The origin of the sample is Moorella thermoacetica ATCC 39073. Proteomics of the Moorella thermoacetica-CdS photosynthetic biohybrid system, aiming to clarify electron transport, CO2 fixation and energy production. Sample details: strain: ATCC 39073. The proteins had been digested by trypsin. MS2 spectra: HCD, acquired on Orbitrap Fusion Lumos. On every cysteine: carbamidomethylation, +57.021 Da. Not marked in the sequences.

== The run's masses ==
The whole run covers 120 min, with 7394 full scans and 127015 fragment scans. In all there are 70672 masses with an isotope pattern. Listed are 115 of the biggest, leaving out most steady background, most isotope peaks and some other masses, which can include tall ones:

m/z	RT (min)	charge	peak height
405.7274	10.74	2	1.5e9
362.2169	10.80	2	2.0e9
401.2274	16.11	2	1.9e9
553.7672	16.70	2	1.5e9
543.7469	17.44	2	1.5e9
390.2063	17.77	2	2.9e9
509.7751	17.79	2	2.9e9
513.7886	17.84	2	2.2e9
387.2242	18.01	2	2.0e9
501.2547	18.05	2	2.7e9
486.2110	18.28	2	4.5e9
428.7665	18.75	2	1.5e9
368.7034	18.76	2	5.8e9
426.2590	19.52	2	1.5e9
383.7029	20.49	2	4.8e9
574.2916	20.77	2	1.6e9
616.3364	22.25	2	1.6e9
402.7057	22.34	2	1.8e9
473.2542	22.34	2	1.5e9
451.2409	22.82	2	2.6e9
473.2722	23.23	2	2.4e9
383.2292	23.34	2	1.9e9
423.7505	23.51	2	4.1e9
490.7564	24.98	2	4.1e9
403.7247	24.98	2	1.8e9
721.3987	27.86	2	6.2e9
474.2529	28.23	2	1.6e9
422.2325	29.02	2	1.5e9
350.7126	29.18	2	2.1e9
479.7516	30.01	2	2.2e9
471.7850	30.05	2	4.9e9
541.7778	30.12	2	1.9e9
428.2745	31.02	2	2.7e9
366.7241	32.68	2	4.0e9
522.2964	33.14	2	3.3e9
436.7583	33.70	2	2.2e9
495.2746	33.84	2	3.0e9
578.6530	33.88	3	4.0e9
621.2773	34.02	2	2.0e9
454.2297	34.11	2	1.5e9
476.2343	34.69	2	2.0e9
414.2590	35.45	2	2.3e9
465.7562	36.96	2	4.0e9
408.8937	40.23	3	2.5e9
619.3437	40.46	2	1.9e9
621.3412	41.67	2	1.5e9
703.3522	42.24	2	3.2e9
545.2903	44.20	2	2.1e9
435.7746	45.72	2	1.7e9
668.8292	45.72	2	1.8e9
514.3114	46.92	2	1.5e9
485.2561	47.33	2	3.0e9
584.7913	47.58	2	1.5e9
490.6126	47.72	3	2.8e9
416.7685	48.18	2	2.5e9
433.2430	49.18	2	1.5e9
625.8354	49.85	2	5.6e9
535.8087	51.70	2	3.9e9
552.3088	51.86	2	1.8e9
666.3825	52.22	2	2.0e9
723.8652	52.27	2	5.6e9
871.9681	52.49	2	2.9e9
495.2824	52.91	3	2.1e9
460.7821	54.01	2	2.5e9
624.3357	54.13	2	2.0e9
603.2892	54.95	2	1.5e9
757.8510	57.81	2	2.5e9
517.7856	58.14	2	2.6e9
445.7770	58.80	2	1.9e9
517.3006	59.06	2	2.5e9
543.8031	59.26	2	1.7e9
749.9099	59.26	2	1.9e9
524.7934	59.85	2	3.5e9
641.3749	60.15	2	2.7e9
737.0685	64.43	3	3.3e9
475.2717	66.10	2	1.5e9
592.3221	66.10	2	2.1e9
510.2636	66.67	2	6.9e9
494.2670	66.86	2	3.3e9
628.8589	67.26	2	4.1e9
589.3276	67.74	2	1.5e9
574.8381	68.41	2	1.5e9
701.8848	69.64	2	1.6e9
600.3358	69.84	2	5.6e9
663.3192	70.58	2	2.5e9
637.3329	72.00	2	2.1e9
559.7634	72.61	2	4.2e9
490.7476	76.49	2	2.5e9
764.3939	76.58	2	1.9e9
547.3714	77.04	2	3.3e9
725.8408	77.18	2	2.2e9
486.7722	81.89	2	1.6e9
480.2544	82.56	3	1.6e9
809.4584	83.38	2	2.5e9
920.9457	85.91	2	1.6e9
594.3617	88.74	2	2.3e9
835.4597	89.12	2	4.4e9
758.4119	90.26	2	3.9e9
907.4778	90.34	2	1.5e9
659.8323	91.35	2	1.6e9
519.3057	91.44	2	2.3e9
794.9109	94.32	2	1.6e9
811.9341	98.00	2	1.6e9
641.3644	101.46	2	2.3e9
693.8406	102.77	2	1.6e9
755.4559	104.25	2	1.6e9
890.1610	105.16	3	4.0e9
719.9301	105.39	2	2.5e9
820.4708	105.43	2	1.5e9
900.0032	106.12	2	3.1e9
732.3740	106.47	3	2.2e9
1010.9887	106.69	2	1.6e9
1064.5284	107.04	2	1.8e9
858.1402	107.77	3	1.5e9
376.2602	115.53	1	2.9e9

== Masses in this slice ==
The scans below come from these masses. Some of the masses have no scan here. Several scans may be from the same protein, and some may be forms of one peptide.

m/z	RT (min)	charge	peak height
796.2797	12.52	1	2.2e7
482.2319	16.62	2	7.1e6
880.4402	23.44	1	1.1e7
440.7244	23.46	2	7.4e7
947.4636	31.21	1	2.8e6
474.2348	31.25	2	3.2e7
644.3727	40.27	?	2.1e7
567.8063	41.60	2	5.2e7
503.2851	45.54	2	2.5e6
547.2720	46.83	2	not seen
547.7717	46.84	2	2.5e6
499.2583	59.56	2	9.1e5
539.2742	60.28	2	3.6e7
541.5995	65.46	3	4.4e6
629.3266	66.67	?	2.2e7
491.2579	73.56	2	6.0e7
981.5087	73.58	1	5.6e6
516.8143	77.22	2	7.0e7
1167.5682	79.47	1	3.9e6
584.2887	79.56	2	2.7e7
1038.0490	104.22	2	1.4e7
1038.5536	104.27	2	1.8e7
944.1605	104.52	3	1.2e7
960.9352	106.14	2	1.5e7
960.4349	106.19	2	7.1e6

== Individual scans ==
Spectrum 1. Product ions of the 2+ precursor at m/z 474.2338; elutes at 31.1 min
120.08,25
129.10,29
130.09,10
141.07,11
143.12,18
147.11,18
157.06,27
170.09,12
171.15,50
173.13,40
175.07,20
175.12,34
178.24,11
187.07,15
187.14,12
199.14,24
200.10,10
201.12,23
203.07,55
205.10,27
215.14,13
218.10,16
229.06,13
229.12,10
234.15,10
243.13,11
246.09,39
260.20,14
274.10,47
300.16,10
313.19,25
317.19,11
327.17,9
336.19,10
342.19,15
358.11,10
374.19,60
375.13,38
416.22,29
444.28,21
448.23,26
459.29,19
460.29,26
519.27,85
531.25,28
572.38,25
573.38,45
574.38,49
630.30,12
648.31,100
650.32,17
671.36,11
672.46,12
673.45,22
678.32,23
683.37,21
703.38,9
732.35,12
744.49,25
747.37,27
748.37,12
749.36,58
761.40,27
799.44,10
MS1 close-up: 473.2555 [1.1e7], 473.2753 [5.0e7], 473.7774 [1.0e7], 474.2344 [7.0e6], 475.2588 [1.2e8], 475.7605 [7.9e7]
Peak identities:
| m/z | ion |
|---|---|
| 648.31 | y6 |
| 519.27 | y5 |
| 175.12 | y1 |
| 761.40 | y7 |
| 448.23 | y4 |
| 187.07 | b2 |
| 630.30 | y6-H2O |
| 317.19 | y3 |
| 300.16 | b3 |
Shortlist:
1. ADIEAMAAR (high, 99%)
Protein: SLH domain-containing protein (Moth_2341, Q2RG12)

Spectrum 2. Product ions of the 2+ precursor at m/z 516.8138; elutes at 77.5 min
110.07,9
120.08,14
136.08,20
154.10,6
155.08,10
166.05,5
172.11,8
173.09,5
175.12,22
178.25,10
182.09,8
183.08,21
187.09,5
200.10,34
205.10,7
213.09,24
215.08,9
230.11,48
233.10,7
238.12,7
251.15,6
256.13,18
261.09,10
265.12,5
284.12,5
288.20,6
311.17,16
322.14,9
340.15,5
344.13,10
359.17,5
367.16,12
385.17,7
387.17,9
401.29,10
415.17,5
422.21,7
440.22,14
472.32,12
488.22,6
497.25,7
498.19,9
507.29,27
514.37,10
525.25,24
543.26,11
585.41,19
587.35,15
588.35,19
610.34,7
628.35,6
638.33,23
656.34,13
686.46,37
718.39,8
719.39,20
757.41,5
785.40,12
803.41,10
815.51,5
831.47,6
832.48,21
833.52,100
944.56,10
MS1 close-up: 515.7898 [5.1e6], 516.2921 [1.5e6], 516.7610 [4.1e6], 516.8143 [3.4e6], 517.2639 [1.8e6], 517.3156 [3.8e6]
Peak identities:
| m/z | ion |
|---|---|
| 833.52 | y7 |
| 686.46 | y6 |
| 200.10 | b2 |
| 175.12 | y1 |
| 183.08 | b2-NH3 |
| 585.41 | y5 |
| 120.08 | imm F |
| 514.37 | y4 |
| 944.56 | y8-NH3 |
| 401.29 | y3 |
| 182.09 | b2-H2O |
| 172.11 | a2 |
| 288.20 | y2 |
| 815.51 | y7-H2O |
Shortlist:
1. AQFTALLLR (high, 99%)
Protein: SLH domain-containing protein (Moth_2341, Q2RG12)

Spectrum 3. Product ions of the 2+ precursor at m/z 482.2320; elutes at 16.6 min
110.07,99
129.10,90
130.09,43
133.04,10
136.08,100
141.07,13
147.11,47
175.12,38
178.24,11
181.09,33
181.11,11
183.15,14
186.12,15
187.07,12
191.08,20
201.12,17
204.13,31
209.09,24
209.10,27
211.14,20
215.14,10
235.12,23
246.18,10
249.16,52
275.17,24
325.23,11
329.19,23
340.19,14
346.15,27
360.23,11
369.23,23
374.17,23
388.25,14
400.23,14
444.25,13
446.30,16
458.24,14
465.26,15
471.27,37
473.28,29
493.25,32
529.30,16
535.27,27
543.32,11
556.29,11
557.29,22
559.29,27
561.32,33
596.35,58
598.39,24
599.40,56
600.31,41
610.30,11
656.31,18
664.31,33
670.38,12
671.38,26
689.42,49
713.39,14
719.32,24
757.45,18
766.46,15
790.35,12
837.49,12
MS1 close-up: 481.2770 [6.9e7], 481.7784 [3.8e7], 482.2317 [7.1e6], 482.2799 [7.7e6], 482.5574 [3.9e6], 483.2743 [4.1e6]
Relative to scan 1, the neutral mass is about 16.00 Da heavier. Recurring here: scan 1's b2 and y1. Shifted by that mass: that scan's y5 to 535.27, y6 to 664.31.
Peak identities:
| m/z | ion |
|---|---|
| 600.31 | y6-CH4SO |
| 175.12 | y1 |
| 471.27 | y5-CH4SO |
| 664.31 | y6 |
| 535.27 | y5 |
| 713.39 | y7-CH4SO |
| 400.23 | y4-CH4SO |
| 187.07 | b2 |
Shortlist:
1. ADIEAM[Oxidation]AAR (fairly high, 90%)
Protein: SLH domain-containing protein (Moth_2341, Q2RG12)
Likely interfering peptide: AHAGGVYACTEGPR (3+), giving b2 209.10, y3 329.19, y4 458.24, b6 493.25, y5 559.29, b7 656.31, y6 719.32, y7 790.35

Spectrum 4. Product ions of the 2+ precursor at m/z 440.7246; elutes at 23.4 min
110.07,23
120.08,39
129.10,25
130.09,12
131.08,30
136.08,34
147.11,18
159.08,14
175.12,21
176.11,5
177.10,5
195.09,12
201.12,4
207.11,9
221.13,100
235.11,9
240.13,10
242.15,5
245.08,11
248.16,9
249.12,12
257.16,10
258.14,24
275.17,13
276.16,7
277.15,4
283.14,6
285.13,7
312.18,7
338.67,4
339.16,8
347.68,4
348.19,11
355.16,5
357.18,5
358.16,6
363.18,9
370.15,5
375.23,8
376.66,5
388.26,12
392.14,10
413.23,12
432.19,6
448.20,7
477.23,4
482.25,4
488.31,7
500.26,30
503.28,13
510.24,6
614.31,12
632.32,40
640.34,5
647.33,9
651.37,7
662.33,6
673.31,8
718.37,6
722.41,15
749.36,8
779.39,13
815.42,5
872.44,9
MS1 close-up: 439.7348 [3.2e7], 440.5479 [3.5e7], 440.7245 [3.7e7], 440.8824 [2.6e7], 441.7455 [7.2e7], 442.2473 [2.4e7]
Peak identities:
| m/z | ion |
|---|---|
| 221.13 | a2 |
| 632.32 | y5 |
| 120.08 | imm F |
| 129.10 | y1-H2O |
| 258.14 | y2-NH3 |
| 147.11 | y1 |
| 503.28 | y4 |
| 779.39 | y6 |
| 275.17 | y2 |
| 388.26 | y3 |
| 130.09 | y1-NH3 |
| 614.31 | y5-H2O |
| 249.12 | b2 |
| 257.16 | y2-H2O |
| 392.14 | int. FED |
| 358.16 | int. EDI |
| 357.18 | int. DIQ |
Shortlist:
1. TFEDIQK (high, 99%)
Protein: SLH domain-containing protein (Moth_2341, Q2RG12)
Likely interfering peptide: YFHGPAFSTHR (3+), giving y1 175.12, y2 312.18, y3 413.23, b3 448.20, y4 500.26, y5 647.33, b6 673.31, y6 718.37, y8 872.44

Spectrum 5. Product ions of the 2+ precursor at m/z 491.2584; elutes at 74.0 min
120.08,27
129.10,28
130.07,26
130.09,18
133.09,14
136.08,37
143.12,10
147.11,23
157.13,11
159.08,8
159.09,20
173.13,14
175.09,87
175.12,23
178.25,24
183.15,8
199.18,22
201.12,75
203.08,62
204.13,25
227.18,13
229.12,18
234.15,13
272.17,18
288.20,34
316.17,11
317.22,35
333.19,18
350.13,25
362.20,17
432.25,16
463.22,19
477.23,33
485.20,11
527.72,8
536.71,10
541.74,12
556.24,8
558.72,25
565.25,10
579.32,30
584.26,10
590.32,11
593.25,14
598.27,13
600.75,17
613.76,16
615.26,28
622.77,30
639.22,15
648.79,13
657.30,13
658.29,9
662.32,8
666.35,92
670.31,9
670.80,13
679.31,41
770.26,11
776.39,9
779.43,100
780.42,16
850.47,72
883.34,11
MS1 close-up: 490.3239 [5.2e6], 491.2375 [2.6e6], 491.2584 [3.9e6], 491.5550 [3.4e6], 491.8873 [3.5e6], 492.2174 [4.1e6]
Peak identities:
| m/z | ion |
|---|---|
| 779.43 | y7 |
| 666.35 | y6 |
| 175.09 | a2 |
| 850.47 | y8 |
| 203.08 | b2 |
| 317.22 | y3 |
| 579.32 | y5 |
| 129.10 | y1-H2O |
| 120.08 | imm F |
| 204.13 | y2 |
| 350.13 | int. SFD |
| 147.11 | y1 |
| 463.22 | int. LSFD |
| 130.09 | y1-NH3 |
| 432.25 | y4 |
| 316.17 | b3 |
Shortlist:
1. MALSFDLGK (high, 99%)
Protein: SLH domain-containing protein (Moth_2341, Q2RG12)

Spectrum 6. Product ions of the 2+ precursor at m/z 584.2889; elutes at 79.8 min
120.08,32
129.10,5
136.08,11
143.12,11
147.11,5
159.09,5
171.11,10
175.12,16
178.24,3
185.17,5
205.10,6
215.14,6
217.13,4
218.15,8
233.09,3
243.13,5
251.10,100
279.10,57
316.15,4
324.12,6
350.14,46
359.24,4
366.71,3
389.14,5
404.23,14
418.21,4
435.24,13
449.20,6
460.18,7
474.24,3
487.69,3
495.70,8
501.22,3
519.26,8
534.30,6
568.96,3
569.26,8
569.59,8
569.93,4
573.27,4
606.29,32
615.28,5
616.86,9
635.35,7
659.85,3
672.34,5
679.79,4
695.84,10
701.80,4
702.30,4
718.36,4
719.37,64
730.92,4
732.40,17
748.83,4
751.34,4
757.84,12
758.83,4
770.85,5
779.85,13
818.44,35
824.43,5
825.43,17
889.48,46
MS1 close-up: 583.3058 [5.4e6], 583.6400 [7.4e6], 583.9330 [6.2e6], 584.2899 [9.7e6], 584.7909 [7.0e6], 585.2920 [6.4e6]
Peak identities:
| m/z | ion |
|---|---|
| 251.10 | a2 |
| 719.37 | y6 |
| 279.10 | b2 |
| 350.14 | b3 |
| 889.48 | y8 |
| 818.44 | y7 |
| 606.29 | y5 |
| 404.23 | y3 |
| 143.12 | int. AV-CO |
| 136.08 | imm Y |
| 171.11 | int. AV |
| 519.26 | y4 |
| 218.15 | y2 |
| 460.18 | int. SDWA |
| 449.20 | b4 |
| 389.14 | int. SDW |
| 147.11 | y1 |
| 159.09 | imm W |
| 129.10 | y1-H2O |
| 316.15 | int. ISD |
Shortlist:
1. DYAVISDWAK (high, 99%)
Protein: SLH domain-containing protein (Moth_2341, Q2RG12)

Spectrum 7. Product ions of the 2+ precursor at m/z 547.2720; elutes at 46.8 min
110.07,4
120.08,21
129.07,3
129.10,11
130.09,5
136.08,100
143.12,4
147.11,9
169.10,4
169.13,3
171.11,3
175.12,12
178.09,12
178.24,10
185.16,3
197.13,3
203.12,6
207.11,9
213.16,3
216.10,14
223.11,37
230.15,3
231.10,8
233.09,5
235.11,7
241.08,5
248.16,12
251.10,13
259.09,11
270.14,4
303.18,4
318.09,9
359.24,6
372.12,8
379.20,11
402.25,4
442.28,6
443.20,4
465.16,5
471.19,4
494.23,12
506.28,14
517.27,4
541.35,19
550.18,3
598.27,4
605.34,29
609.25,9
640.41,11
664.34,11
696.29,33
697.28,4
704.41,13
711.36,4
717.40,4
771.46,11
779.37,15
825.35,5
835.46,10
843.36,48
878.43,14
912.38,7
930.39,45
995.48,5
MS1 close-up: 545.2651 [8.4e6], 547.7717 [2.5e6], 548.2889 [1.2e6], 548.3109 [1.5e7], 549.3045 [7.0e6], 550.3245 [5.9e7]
Peak identities:
| m/z | ion |
|---|---|
| 605.34 | y5 |
| 541.35 | y5-CH4SO |
| 506.28 | y4 |
| 704.41 | y6 |
| 175.12 | y1 |
| 259.09 | b2 |
| 640.41 | y6-CH4SO |
| 835.46 | y7 |
| 231.10 | a2 |
| 372.12 | b3-H2O |
| 442.28 | y4-CH4SO |
| 359.24 | y3 |
| 241.08 | b2-H2O |
| 303.18 | y5^2 |
| 471.19 | b4-H2O |
Shortlist:
1. EEMVVM[Oxidation]LAR (high, 99%)
Protein: SLH domain-containing protein (Moth_2341, Q2RG12)

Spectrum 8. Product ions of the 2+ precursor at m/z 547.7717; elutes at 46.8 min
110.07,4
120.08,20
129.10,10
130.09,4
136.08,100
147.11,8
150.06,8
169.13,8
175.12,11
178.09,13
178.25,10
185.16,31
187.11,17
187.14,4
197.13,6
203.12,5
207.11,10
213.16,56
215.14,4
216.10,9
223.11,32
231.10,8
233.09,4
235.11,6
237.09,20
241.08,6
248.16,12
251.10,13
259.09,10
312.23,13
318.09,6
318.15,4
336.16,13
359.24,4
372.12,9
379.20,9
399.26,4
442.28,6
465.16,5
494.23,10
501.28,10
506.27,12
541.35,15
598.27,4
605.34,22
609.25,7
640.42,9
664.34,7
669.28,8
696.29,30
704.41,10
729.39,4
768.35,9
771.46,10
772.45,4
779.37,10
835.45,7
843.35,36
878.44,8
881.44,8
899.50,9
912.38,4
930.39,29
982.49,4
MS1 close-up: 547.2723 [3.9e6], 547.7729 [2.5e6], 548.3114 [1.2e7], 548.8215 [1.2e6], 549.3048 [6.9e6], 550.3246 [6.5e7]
Peak identities:
| m/z | ion |
|---|---|
| 605.34 | y5 |
| 541.35 | y5-CH4SO |
| 506.27 | y4 |
| 175.12 | y1 |
| 771.46 | y7-CH4SO |
| 259.09 | b2 |
| 704.41 | y6 |
| 640.42 | y6-CH4SO |
| 372.12 | b3-H2O |
| 231.10 | a2 |
| 835.45 | y7 |
| 442.28 | y4-CH4SO |
| 241.08 | b2-H2O |
| 359.24 | y3 |
Shortlist:
1. EEMVVM[Oxidation]LAR with an M+1 precursor (fairly high, 90%)
Protein: SLH domain-containing protein (Moth_2341, Q2RG12)

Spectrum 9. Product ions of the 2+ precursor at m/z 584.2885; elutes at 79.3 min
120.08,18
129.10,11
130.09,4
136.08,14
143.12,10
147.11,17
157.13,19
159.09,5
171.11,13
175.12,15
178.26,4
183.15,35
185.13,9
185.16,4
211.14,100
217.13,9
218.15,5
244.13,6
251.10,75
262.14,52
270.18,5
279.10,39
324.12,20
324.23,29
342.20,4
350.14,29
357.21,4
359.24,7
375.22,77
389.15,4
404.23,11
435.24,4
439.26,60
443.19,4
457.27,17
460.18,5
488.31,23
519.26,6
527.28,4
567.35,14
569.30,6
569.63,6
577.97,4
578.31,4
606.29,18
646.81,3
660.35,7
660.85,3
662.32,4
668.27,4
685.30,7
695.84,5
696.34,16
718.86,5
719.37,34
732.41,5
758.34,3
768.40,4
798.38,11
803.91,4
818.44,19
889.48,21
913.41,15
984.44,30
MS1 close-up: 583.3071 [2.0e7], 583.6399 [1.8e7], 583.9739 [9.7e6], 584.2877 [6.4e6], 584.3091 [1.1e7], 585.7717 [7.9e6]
Same precursor as scan 6. The peaks in common include that scan's y1, y2, y3, y4, y5, y6, y7 and y8.
Peak identities:
| m/z | ion |
|---|---|
| 251.10 | a2 |
| 279.10 | b2 |
| 719.37 | y6 |
| 350.14 | b3 |
| 889.48 | y8 |
| 818.44 | y7 |
| 606.29 | y5 |
| 147.11 | y1 |
| 136.08 | imm Y |
| 129.10 | y1-H2O |
| 404.23 | y3 |
| 519.26 | y4 |
| 159.09 | imm W |
| 460.18 | int. SDWA |
| 218.15 | y2 |
| 130.09 | y1-NH3 |
| 389.15 | int. SDW |
Shortlist:
1. DYAVISDWAK (high, 99%)
Protein: SLH domain-containing protein (Moth_2341, Q2RG12)

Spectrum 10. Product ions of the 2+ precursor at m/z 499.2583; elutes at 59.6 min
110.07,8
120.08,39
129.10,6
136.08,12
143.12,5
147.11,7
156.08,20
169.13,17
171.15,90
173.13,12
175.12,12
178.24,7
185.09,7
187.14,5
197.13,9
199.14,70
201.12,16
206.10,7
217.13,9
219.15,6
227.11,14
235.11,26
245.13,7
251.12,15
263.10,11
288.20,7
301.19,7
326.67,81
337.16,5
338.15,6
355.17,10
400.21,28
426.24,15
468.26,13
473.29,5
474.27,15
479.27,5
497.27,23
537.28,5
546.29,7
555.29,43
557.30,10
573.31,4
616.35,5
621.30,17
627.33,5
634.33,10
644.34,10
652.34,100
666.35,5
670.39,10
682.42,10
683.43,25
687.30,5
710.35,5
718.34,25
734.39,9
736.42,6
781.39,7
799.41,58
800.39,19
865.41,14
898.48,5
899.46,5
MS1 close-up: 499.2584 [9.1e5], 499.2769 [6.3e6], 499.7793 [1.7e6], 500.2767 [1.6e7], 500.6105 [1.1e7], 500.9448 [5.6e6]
Peak identities:
| m/z | ion |
|---|---|
| 120.08 | imm F |
| 147.11 | y1 |
| 129.10 | y1-H2O |
| 666.35 | y6 |
Shortlist:
1. M[Oxidation]ALSFDLGK (low, 45%)
Protein: SLH domain-containing protein (Moth_2341, Q2RG12), if the peptide is right

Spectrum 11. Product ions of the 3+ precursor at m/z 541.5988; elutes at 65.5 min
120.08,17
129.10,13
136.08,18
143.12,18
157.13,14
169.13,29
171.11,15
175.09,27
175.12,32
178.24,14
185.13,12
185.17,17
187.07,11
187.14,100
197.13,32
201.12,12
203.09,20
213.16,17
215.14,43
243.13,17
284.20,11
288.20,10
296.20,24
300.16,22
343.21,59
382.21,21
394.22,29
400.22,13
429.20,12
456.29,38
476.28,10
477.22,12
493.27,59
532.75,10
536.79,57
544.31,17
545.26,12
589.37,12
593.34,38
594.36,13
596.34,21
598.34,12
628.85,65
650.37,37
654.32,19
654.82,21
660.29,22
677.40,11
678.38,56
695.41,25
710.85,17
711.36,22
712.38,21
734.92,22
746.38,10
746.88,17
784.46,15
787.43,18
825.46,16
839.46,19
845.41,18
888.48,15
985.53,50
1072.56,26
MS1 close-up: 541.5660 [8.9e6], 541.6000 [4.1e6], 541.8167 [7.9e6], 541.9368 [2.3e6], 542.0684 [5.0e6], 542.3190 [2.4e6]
Peak identities:
| m/z | ion |
|---|---|
| 343.21 | y3 |
| 175.12 | y1 |
| 175.09 | a2 |
| 660.29 | y6 |
| 711.36 | y13^2 M+1 |
| 654.82 | y12^2 M+1 |
| 203.09 | b2 |
| 654.32 | y12^2 |
| 845.41 | y8 |
| 746.88 | y14^2 M+1 |
| 710.85 | y13^2 |
| 120.08 | imm F |
| 545.26 | y5 |
| 746.38 | y14^2 |
Shortlist:
1. MALSFDLGKDSDPAR (high, 99%)
Protein: SLH domain-containing protein (Moth_2341, Q2RG12)
Likely interfering peptide: TLGGAPVVIVALSPTHGHPALR (4+), giving b2 215.14, y2 288.20, b5 400.22, y4 456.29, b7 596.34, y6 650.37, b8 695.41, y7 787.43, y8 888.48, y9 985.53, y10 1072.56

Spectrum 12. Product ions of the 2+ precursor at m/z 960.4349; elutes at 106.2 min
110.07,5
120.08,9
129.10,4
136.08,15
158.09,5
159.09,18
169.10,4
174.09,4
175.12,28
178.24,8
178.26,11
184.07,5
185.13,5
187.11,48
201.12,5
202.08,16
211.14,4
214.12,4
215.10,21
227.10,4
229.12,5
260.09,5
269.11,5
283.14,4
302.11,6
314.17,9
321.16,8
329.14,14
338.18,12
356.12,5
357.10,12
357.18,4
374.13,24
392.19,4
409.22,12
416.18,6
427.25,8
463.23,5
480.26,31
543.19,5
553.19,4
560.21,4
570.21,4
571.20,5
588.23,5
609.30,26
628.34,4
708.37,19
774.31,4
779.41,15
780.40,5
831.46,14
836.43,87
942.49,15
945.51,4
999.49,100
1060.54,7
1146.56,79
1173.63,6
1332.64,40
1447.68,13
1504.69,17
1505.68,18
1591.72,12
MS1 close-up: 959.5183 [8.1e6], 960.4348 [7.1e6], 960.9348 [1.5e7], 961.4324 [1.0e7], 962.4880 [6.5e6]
Peak identities:
| m/z | ion |
|---|---|
| 999.49 | y9 |
| 836.43 | y8 |
| 1146.56 | y10 |
| 187.11 | a2 |
| 1332.64 | y11 |
| 480.26 | y4 |
| 175.12 | y1 |
| 609.30 | y5 |
| 374.13 | int. NSGD |
| 215.10 | b2 |
| 708.37 | y6 |
| 1505.68 | y13 M+1 |
| 159.09 | imm W |
| 1504.69 | y13 |
| 202.08 | int. NS |
| 136.08 | imm Y |
| 779.41 | y7 |
| 329.14 | b3 |
| 1447.68 | y12 |
| 1591.72 | y14 |
| 409.22 | y3 |
| 338.18 | y2 |
| 120.08 | imm F |
| 321.16 | y2-NH3 |
| 416.18 | b4 |
| 302.11 | int. DW |
| 571.20 | b6-NH3 |
| 184.07 | int. NS-H2O |
| 588.23 | b6 |
| 229.12 | int. VE |
| 463.23 | y4-NH3 |
| 260.09 | int. SGD |
| 158.09 | y1-NH3 |
| 201.12 | int. VE-CO |
| 174.09 | int. NS-CO |
| 392.19 | y3-NH3 |
| 774.31 | b7 |
| 357.18 | int. GAVE |
| 214.12 | int. VN |
| 570.21 | b6-H2O |
Shortlist:
1. DVNSGDWFYGAVEAAYR (high, 99%)
Protein: SLH domain-containing protein (Moth_2341, Q2RG12)

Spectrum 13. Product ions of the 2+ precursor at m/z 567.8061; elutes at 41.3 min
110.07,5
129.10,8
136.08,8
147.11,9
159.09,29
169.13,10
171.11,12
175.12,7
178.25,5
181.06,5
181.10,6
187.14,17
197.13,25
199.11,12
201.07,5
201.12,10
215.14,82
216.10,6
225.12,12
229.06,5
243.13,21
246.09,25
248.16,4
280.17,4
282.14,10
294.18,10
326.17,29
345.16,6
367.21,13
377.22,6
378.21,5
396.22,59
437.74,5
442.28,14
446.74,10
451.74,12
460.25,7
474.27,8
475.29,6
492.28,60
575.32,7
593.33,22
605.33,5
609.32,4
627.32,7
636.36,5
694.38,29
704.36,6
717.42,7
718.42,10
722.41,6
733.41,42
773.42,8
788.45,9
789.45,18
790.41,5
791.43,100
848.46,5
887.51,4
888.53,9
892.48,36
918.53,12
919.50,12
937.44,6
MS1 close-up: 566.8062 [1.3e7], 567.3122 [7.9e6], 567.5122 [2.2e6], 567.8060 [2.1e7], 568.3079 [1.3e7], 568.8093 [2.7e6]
Peak identities:
| m/z | ion |
|---|---|
| 791.43 | y7 |
| 215.14 | a2 |
| 492.28 | y4 |
| 396.22 | y7^2 |
| 892.48 | y8 |
| 694.38 | y6 |
| 326.17 | b3-H2O |
| 593.33 | y5 |
| 243.13 | b2 |
| 199.11 | int. TP |
| 225.12 | b2-H2O |
| 171.11 | int. TP-CO |
| 294.18 | y2 |
| 446.74 | y8^2 |
| 147.11 | y1 |
| 474.27 | y4-H2O |
| 129.10 | y1-H2O |
| 773.42 | y7-H2O |
| 575.32 | y5-H2O |
| 181.10 | int. TP-H2O |
| 377.22 | y3-H2O |
| 437.74 | y8-H2O^2 |
Shortlist:
1. EITPTTPTFK (high, 99%)
Protein: SLH domain-containing protein (Moth_2341, Q2RG12)
Likely interfering peptide: MNVALEVQTK (2+), giving b2 246.09, y2 248.16, b3 345.16, y4 475.29, y6 717.42, y7 788.45

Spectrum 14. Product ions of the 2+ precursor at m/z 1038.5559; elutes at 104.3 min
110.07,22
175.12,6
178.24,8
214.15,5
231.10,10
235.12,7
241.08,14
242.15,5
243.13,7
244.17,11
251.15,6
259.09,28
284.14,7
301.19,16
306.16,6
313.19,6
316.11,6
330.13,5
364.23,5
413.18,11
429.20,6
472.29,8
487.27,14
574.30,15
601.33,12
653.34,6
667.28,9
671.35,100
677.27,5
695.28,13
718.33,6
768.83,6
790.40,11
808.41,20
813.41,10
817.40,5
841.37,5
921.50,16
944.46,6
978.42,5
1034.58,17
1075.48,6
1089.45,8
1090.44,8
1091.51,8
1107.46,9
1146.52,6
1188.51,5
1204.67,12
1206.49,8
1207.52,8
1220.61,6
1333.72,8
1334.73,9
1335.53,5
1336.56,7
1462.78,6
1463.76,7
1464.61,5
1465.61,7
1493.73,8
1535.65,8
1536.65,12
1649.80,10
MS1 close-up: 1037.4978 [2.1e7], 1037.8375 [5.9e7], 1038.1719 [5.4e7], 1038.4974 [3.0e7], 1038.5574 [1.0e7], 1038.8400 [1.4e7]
Peak identities:
| m/z | ion |
|---|---|
| 601.33 | y5 |
| 1649.80 | y15 |
| 813.41 | y7 |
| 1091.51 | y9 |
| 472.29 | y4 |
| 1493.73 | y13 |
| 944.46 | y8 |
| 175.12 | y1 |
| 313.19 | b3 |
| 214.15 | a2 |
| 242.15 | b2 |
Shortlist:
1. QIAIGVTTSLFMPDEPLSR with an M+1 precursor (fairly high, 85%)
Protein: SLH domain-containing protein (Moth_2341, Q2RG12)

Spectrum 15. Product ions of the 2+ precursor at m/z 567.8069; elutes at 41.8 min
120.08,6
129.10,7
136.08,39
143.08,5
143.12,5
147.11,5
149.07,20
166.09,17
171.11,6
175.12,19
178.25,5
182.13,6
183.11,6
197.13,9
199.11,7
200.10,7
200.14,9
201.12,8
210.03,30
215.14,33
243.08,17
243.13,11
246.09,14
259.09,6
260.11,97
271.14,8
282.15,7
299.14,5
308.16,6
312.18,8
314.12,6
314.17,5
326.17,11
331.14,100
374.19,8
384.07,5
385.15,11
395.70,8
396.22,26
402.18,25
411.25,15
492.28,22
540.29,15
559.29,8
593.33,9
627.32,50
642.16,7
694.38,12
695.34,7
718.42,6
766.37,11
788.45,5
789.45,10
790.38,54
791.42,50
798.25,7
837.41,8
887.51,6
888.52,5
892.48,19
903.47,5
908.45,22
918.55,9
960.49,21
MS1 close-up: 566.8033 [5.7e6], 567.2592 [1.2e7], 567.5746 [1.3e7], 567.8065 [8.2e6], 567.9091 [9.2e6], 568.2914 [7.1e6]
The same precursor as scan 13. Shared peaks include that scan's b2, y1, y4, y5, y6, y7, y7^2 and y8.
Peak identities:
| m/z | ion |
|---|---|
| 791.42 | y7 |
| 215.14 | a2 |
| 396.22 | y7^2 |
| 492.28 | y4 |
| 892.48 | y8 |
| 694.38 | y6 |
| 326.17 | b3-H2O |
| 243.13 | b2 |
| 593.33 | y5 |
| 129.10 | y1-H2O |
| 120.08 | imm F |
| 147.11 | y1 |
Shortlist:
1. EITPTTPTFK (high, 99%)
Protein: SLH domain-containing protein (Moth_2341, Q2RG12)
Likely interfering peptide: QVAAAEDYLR (2+), giving y1 175.12, y5 695.34, y6 766.37, y7 837.41, y8 908.45

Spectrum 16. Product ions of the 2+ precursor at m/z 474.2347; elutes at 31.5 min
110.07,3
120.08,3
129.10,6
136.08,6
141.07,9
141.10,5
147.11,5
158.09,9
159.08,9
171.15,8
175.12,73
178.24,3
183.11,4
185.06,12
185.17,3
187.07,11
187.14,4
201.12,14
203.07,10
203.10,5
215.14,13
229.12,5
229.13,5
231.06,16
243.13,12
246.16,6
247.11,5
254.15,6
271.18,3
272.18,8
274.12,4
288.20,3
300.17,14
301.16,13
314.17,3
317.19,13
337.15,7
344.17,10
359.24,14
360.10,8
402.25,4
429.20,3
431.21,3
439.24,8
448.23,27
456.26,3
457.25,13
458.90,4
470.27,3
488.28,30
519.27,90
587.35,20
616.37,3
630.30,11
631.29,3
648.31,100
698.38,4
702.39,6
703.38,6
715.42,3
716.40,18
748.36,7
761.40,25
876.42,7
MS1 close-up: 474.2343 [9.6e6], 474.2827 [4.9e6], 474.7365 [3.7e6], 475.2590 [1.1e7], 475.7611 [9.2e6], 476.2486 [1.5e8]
The same precursor as scan 1 and at about the same time. Recurring here: scan 1's b2, y1, y3, y4, y5, y6 and y7.
Peak identities:
| m/z | ion |
|---|---|
| 648.31 | y6 |
| 519.27 | y5 |
| 175.12 | y1 |
| 448.23 | y4 |
| 761.40 | y7 |
| 300.17 | y3-NH3 |
| 317.19 | y3 |
| 215.14 | int. IE-CO |
| 243.13 | int. IE |
| 630.30 | y6-H2O |
| 187.07 | b2 |
| 158.09 | y1-NH3 |
| 159.08 | a2 |
| 876.42 | y8 |
| 246.16 | y2 |
| 229.13 | y2-NH3 |
| 274.12 | int. AMA |
| 314.17 | int. IEA |
| 429.20 | b4 |
| 431.21 | y4-NH3 |
Shortlist:
1. ADIEAMAAR (high, 99%)
Protein: SLH domain-containing protein (Moth_2341, Q2RG12)
Likely interfering peptide: DDEVEALR (2+), giving b2 231.06, y2 288.20, y3 359.24, b3 360.10, y4 488.28, y5 587.35

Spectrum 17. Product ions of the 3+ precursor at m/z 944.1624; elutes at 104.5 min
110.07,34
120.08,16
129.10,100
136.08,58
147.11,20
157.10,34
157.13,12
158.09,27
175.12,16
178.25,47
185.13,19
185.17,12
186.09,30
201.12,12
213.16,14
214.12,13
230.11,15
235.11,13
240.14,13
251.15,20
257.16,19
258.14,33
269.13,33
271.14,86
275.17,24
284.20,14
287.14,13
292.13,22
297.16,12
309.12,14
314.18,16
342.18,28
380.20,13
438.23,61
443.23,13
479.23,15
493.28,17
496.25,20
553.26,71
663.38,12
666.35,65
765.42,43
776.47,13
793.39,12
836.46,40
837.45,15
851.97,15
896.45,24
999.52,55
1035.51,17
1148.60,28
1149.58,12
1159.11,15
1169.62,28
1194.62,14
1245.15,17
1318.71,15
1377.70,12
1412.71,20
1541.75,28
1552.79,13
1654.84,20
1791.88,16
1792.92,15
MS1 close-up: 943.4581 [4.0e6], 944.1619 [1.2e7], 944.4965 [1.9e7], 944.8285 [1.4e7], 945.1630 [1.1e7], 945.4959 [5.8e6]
Peak identities:
| m/z | ion |
|---|---|
| 129.10 | a2 |
| 271.14 | b3 |
| 553.26 | y4 |
| 666.35 | y5 |
| 438.23 | y3 |
| 136.08 | imm Y |
| 999.52 | y8 |
| 765.42 | y6 |
| 836.46 | y7 |
| 110.07 | imm H |
| 157.10 | b2 |
| 258.14 | y2-NH3 |
| 269.13 | int. NAT-H2O |
| 186.09 | int. NA |
| 1169.62 | y10 |
| 342.18 | b4 |
| 1541.75 | y13 |
| 158.09 | int. NA-CO |
| 275.17 | y2 |
| 896.45 | y15^2 |
| 292.13 | int. YQ |
| 147.11 | y1 |
| 1654.84 | y14 |
| 251.15 | int. LH |
| 496.25 | b6-H2O |
| 1412.71 | y12 |
| 257.16 | y2-H2O |
| 493.28 | int. IELH |
| 1245.15 | y22^2 |
| 1791.88 | y15 |
| 314.18 | a4 |
| 1159.11 | y20^2 |
| 230.11 | int. TAG |
| 213.16 | int. VI |
| 1194.62 | y21^2 |
| 284.20 | int. GII |
| 235.11 | int. YA |
| 287.14 | int. NAT |
| 214.12 | int. VN |
| 380.20 | int. ELH |
| 443.23 | b5 |
| 185.17 | int. VI-CO |
Shortlist:
1. GVNATAGIIELHLENEGIYAVIDYQK (high, 99%)
Protein: SLH domain-containing protein (Moth_2341, Q2RG12)

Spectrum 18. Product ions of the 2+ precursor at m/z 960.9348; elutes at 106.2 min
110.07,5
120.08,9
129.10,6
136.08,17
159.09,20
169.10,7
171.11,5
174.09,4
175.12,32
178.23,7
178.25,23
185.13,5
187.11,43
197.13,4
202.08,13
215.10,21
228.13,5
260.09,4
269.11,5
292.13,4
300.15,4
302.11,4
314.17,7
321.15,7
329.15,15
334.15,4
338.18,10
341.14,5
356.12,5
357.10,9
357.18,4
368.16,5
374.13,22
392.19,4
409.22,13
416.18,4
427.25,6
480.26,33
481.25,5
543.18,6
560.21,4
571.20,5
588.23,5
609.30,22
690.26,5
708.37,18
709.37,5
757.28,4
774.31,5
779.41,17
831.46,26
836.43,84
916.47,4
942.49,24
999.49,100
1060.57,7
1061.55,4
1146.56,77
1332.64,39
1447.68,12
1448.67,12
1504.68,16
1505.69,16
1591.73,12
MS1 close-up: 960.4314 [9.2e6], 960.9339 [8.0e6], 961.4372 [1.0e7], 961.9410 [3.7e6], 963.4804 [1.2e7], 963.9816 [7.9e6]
Peak identities:
| m/z | ion |
|---|---|
| 999.49 | y9 |
| 836.43 | y8 |
| 1146.56 | y10 |
| 187.11 | a2 |
| 1332.64 | y11 |
| 480.26 | y4 |
| 175.12 | y1 |
| 374.13 | int. NSGD |
| 609.30 | y5 |
| 215.10 | b2 |
| 159.09 | imm W |
| 708.37 | y6 |
| 136.08 | imm Y |
| 779.41 | y7 |
| 1505.69 | y13 M+1 |
| 1504.68 | y13 |
| 329.15 | b3 |
| 202.08 | int. NS |
| 409.22 | y3 |
| 1591.73 | y14 |
| 1448.67 | y12 M+1 |
| 1447.68 | y12 |
| 338.18 | y2 |
| 120.08 | imm F |
| 321.15 | y2-NH3 |
| 588.23 | b6 |
| 774.31 | b7 |
| 228.13 | int. GAV |
| 571.20 | b6-NH3 |
| 171.11 | int. AV |
| 300.15 | int. AVE |
| 392.19 | y3-NH3 |
| 416.18 | b4 |
| 174.09 | int. NS-CO |
| 260.09 | int. SGD |
| 757.28 | b7-NH3 |
| 292.13 | int. YGA |
| 357.18 | int. GAVE |
| 302.11 | int. DW |
| 334.15 | int. WF |
Shortlist:
1. DVNSGDWFYGAVEAAYR with an M+1 precursor (high, 99%)
Protein: SLH domain-containing protein (Moth_2341, Q2RG12)

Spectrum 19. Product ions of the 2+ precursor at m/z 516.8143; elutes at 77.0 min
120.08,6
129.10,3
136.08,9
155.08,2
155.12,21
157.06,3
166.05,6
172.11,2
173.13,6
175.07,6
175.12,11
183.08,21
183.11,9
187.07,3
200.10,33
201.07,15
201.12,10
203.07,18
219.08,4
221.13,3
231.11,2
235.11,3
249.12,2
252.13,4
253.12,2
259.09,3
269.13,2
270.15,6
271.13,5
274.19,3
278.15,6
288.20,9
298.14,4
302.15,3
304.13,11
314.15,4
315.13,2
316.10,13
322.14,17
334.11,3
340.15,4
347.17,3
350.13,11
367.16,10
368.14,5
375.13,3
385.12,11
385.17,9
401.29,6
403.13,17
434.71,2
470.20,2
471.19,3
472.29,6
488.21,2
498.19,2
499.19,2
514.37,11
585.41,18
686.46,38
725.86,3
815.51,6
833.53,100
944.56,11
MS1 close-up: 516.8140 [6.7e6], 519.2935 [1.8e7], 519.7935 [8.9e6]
The same precursor as scan 2. The peaks in common include that scan's b2, y1, y2, y3, y4, y5, y6 and y7.
Peak identities:
| m/z | ion |
|---|---|
| 833.53 | y7 |
| 686.46 | y6 |
| 200.10 | b2 |
| 183.08 | b2-NH3 |
| 585.41 | y5 |
| 175.12 | y1 |
| 514.37 | y4 |
| 944.56 | y8-NH3 |
| 288.20 | y2 |
| 815.51 | y7-H2O |
| 472.29 | y8-H2O^2 |
| 401.29 | y3 |
| 120.08 | imm F |
| 221.13 | int. FT-CO |
| 347.17 | b3 |
| 249.12 | int. FT |
| 172.11 | a2 |
| 231.11 | int. FT-H2O |
Shortlist:
1. AQFTALLLR (high, 99%)
Protein: SLH domain-containing protein (Moth_2341, Q2RG12)

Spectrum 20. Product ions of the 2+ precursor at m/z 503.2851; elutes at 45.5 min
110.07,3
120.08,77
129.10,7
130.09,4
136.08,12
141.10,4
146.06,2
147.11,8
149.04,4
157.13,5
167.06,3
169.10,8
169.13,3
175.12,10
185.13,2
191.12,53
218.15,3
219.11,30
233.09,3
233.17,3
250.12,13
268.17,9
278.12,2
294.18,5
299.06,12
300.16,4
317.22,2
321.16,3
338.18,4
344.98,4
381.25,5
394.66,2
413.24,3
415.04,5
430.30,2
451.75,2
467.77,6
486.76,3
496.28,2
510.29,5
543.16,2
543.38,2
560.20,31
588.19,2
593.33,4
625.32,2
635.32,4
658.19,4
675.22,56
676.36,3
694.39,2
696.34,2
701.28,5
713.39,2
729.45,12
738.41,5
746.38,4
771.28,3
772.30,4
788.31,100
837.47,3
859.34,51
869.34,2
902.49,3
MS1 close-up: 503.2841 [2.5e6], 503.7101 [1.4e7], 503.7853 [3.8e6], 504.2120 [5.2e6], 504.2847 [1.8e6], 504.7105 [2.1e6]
Compared with scan 13, the neutral mass is about 129.04 Da lighter. Recurring here: that scan's y1, y2, y5 and y6.
Peak identities:
| m/z | ion |
|---|---|
| 120.08 | imm F |
| 147.11 | y1 |
| 129.10 | y1-H2O |
| 294.18 | y2 |
| 130.09 | y1-NH3 |
| 593.33 | y5 |
| 676.36 | y6-H2O |
| 413.24 | b4 |
| 694.39 | y6 |
| 496.28 | b5-H2O |
Shortlist:
1. ITPTTPTFK (low, 55%)
Protein: SLH domain-containing protein (Moth_2341, Q2RG12), if the peptide is right

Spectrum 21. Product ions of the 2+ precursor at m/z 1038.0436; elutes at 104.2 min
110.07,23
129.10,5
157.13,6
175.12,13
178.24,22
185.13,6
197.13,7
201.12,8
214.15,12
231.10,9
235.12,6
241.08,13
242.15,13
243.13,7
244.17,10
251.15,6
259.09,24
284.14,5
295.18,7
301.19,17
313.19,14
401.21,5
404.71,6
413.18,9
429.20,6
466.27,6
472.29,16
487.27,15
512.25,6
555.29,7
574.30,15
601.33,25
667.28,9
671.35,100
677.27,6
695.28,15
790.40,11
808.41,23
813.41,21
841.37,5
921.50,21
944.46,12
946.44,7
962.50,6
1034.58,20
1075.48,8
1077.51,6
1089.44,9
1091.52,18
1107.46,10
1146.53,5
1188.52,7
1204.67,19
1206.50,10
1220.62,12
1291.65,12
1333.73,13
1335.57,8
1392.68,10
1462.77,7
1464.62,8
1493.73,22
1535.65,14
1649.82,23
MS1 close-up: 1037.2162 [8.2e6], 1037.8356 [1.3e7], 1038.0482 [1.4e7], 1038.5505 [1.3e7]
Peak identities:
| m/z | ion |
|---|---|
| 601.33 | y5 |
| 1649.82 | y15 |
| 1493.73 | y13 |
| 813.41 | y7 |
| 1091.52 | y9 |
| 472.29 | y4 |
| 313.19 | b3 |
| 175.12 | y1 |
| 242.15 | b2 |
| 1291.65 | y11 |
| 214.15 | a2 |
| 944.46 | y8 |
| 1392.68 | y12 |
| 295.18 | b3-H2O |
| 466.27 | b5-NH3 |
Shortlist:
1. QIAIGVTTSLFMPDEPLSR (high, 99%)
Protein: SLH domain-containing protein (Moth_2341, Q2RG12)
Likely interfering peptide: EEMPAHPWEVEEALEEGIILHPSWGPK (3+), giving y2 244.17, b2 259.09, y3 301.19, y4 487.27, y5 574.30, y6 671.35, b6 695.28, y7 808.41, y8 921.50, y9 1034.58, b9 1107.46, y12 1333.73, b11 1335.57, y13 1462.77, b12 1464.62, b13 1535.65

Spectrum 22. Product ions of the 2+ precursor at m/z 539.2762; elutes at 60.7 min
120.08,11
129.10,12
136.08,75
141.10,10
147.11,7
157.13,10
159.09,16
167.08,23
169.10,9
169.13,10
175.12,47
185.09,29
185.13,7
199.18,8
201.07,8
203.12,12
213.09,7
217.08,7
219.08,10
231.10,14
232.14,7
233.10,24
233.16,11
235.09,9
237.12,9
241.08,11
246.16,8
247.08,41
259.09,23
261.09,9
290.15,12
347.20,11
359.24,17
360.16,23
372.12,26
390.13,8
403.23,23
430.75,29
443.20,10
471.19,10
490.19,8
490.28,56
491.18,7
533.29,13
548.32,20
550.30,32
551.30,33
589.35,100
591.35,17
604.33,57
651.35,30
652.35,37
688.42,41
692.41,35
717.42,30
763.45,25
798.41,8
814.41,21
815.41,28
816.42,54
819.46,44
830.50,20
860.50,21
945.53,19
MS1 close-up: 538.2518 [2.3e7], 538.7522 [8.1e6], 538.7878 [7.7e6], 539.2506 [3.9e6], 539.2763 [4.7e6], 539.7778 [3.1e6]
Against scan 7, this peptide measures about 15.99 Da lighter. Shared peaks include scan 7's b2, y1 and y3. Shifted by that mass: that scan's y4 to 490.28, y5 to 589.35, y6 to 688.42, y7 to 819.46.
Peak identities:
| m/z | ion |
|---|---|
| 589.35 | y5 |
| 490.28 | y4 |
| 175.12 | y1 |
| 819.46 | y7 |
| 688.42 | y6 |
| 372.12 | b3-H2O |
| 259.09 | b2 |
| 359.24 | y3 |
| 231.10 | a2 |
| 241.08 | b2-H2O |
| 471.19 | b4-H2O |
| 246.16 | y2 |
| 390.13 | b3 |
Shortlist:
1. EEMVVMLAR (high, 99%)
Protein: SLH domain-containing protein (Moth_2341, Q2RG12)
Likely interfering peptide: MDLIASVAEK (2+), giving y1 147.11, b2 247.08, y3 347.20, b3 360.16, y5 533.29, y6 604.33, y7 717.42, y8 830.50, y9 945.53

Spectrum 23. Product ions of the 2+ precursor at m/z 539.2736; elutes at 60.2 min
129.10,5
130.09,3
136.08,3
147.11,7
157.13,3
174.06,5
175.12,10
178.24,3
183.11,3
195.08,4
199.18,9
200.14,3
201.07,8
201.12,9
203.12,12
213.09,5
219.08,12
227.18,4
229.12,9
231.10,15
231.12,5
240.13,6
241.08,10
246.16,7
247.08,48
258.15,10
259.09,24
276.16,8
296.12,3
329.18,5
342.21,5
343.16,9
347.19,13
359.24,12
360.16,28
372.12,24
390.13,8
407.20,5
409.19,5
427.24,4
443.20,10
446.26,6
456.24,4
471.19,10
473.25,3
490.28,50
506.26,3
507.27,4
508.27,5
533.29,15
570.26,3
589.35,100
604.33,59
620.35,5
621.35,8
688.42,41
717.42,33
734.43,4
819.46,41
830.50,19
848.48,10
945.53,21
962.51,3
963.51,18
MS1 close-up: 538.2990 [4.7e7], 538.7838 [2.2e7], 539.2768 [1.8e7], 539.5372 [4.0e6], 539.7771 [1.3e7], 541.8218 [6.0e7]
Same precursor as scan 22 and at about the same time. The peaks in common include that scan's b3, y1, y2, y3, y4, y5, y6 and y7.
Peak identities:
| m/z | ion |
|---|---|
| 589.35 | y5 |
| 490.28 | y4 |
| 688.42 | y6 |
| 819.46 | y7 |
| 259.09 | b2 |
| 372.12 | b3-H2O |
| 231.10 | a2 |
| 359.24 | y3 |
| 203.12 | int. MV-CO |
| 471.19 | b4-H2O |
| 175.12 | y1 |
| 241.08 | b2-H2O |
| 390.13 | b3 |
| 246.16 | y2 |
| 342.21 | y3-NH3 |
| 231.12 | int. MV |
| 473.25 | y4-NH3 |
| 570.26 | b5-H2O |
Shortlist:
1. EEMVVMLAR (high, 99%)
Protein: SLH domain-containing protein (Moth_2341, Q2RG12)
Likely interfering peptide: MDLIASVAEK (2+), giving y1 147.11, b2 247.08, y2 276.16, y3 347.19, b3 360.16, y4 446.26, y5 533.29, y6 604.33, y7 717.42, y8 830.50, y9 945.53

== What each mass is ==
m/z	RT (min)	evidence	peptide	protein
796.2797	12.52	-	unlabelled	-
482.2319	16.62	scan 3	ADIEAM[Oxidation]AAR	SLH domain-containing protein (Q2RG12)
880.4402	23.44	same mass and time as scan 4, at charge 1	TFEDIQK	SLH domain-containing protein (Q2RG12)
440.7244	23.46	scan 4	TFEDIQK	SLH domain-containing protein (Q2RG12)
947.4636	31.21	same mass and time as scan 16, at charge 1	ADIEAMAAR	SLH domain-containing protein (Q2RG12)
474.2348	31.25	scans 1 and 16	ADIEAMAAR	SLH domain-containing protein (Q2RG12)
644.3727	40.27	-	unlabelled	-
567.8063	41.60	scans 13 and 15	EITPTTPTFK	SLH domain-containing protein (Q2RG12)
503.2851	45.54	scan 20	ITPTTPTFK (uncertain)	SLH domain-containing protein (Q2RG12), if the peptide is right
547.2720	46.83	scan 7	EEMVVM[Oxidation]LAR	SLH domain-containing protein (Q2RG12)
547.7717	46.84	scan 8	EEMVVM[Oxidation]LAR with an M+1 precursor	SLH domain-containing protein (Q2RG12)
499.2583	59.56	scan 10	M[Oxidation]ALSFDLGK (only a guess)	SLH domain-containing protein (Q2RG12), if the peptide is right
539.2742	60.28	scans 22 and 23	EEMVVMLAR	SLH domain-containing protein (Q2RG12)
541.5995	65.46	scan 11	MALSFDLGKDSDPAR	SLH domain-containing protein (Q2RG12)
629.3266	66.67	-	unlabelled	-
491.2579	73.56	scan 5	MALSFDLGK	SLH domain-containing protein (Q2RG12)
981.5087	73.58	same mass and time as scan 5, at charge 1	MALSFDLGK	SLH domain-containing protein (Q2RG12)
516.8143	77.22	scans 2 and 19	AQFTALLLR	SLH domain-containing protein (Q2RG12)
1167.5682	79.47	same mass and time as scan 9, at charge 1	DYAVISDWAK	SLH domain-containing protein (Q2RG12)
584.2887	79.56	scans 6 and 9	DYAVISDWAK	SLH domain-containing protein (Q2RG12)
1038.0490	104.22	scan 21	QIAIGVTTSLFMPDEPLSR	SLH domain-containing protein (Q2RG12)
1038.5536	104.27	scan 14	QIAIGVTTSLFMPDEPLSR with an M+1 precursor	SLH domain-containing protein (Q2RG12)
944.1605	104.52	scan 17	GVNATAGIIELHLENEGIYAVIDYQK	SLH domain-containing protein (Q2RG12)
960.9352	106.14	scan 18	DVNSGDWFYGAVEAAYR with an M+1 precursor	SLH domain-containing protein (Q2RG12)
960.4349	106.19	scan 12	DVNSGDWFYGAVEAAYR	SLH domain-containing protein (Q2RG12)

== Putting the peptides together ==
- Scans 1, 2, 3, 4, 5, 6, 7, 8, 9, 11, 12, 13, 14, 15, 16, 17, 18, 19, 21, 22 and 23: 11 peptides of SLH domain-containing protein (Moth_2341, Q2RG12). These scans cover residues 311-325, 343-375, 380-416, 422-448, 469-477 and 498-507 of its 554 residues. Scans 10 and 20 may belong here too.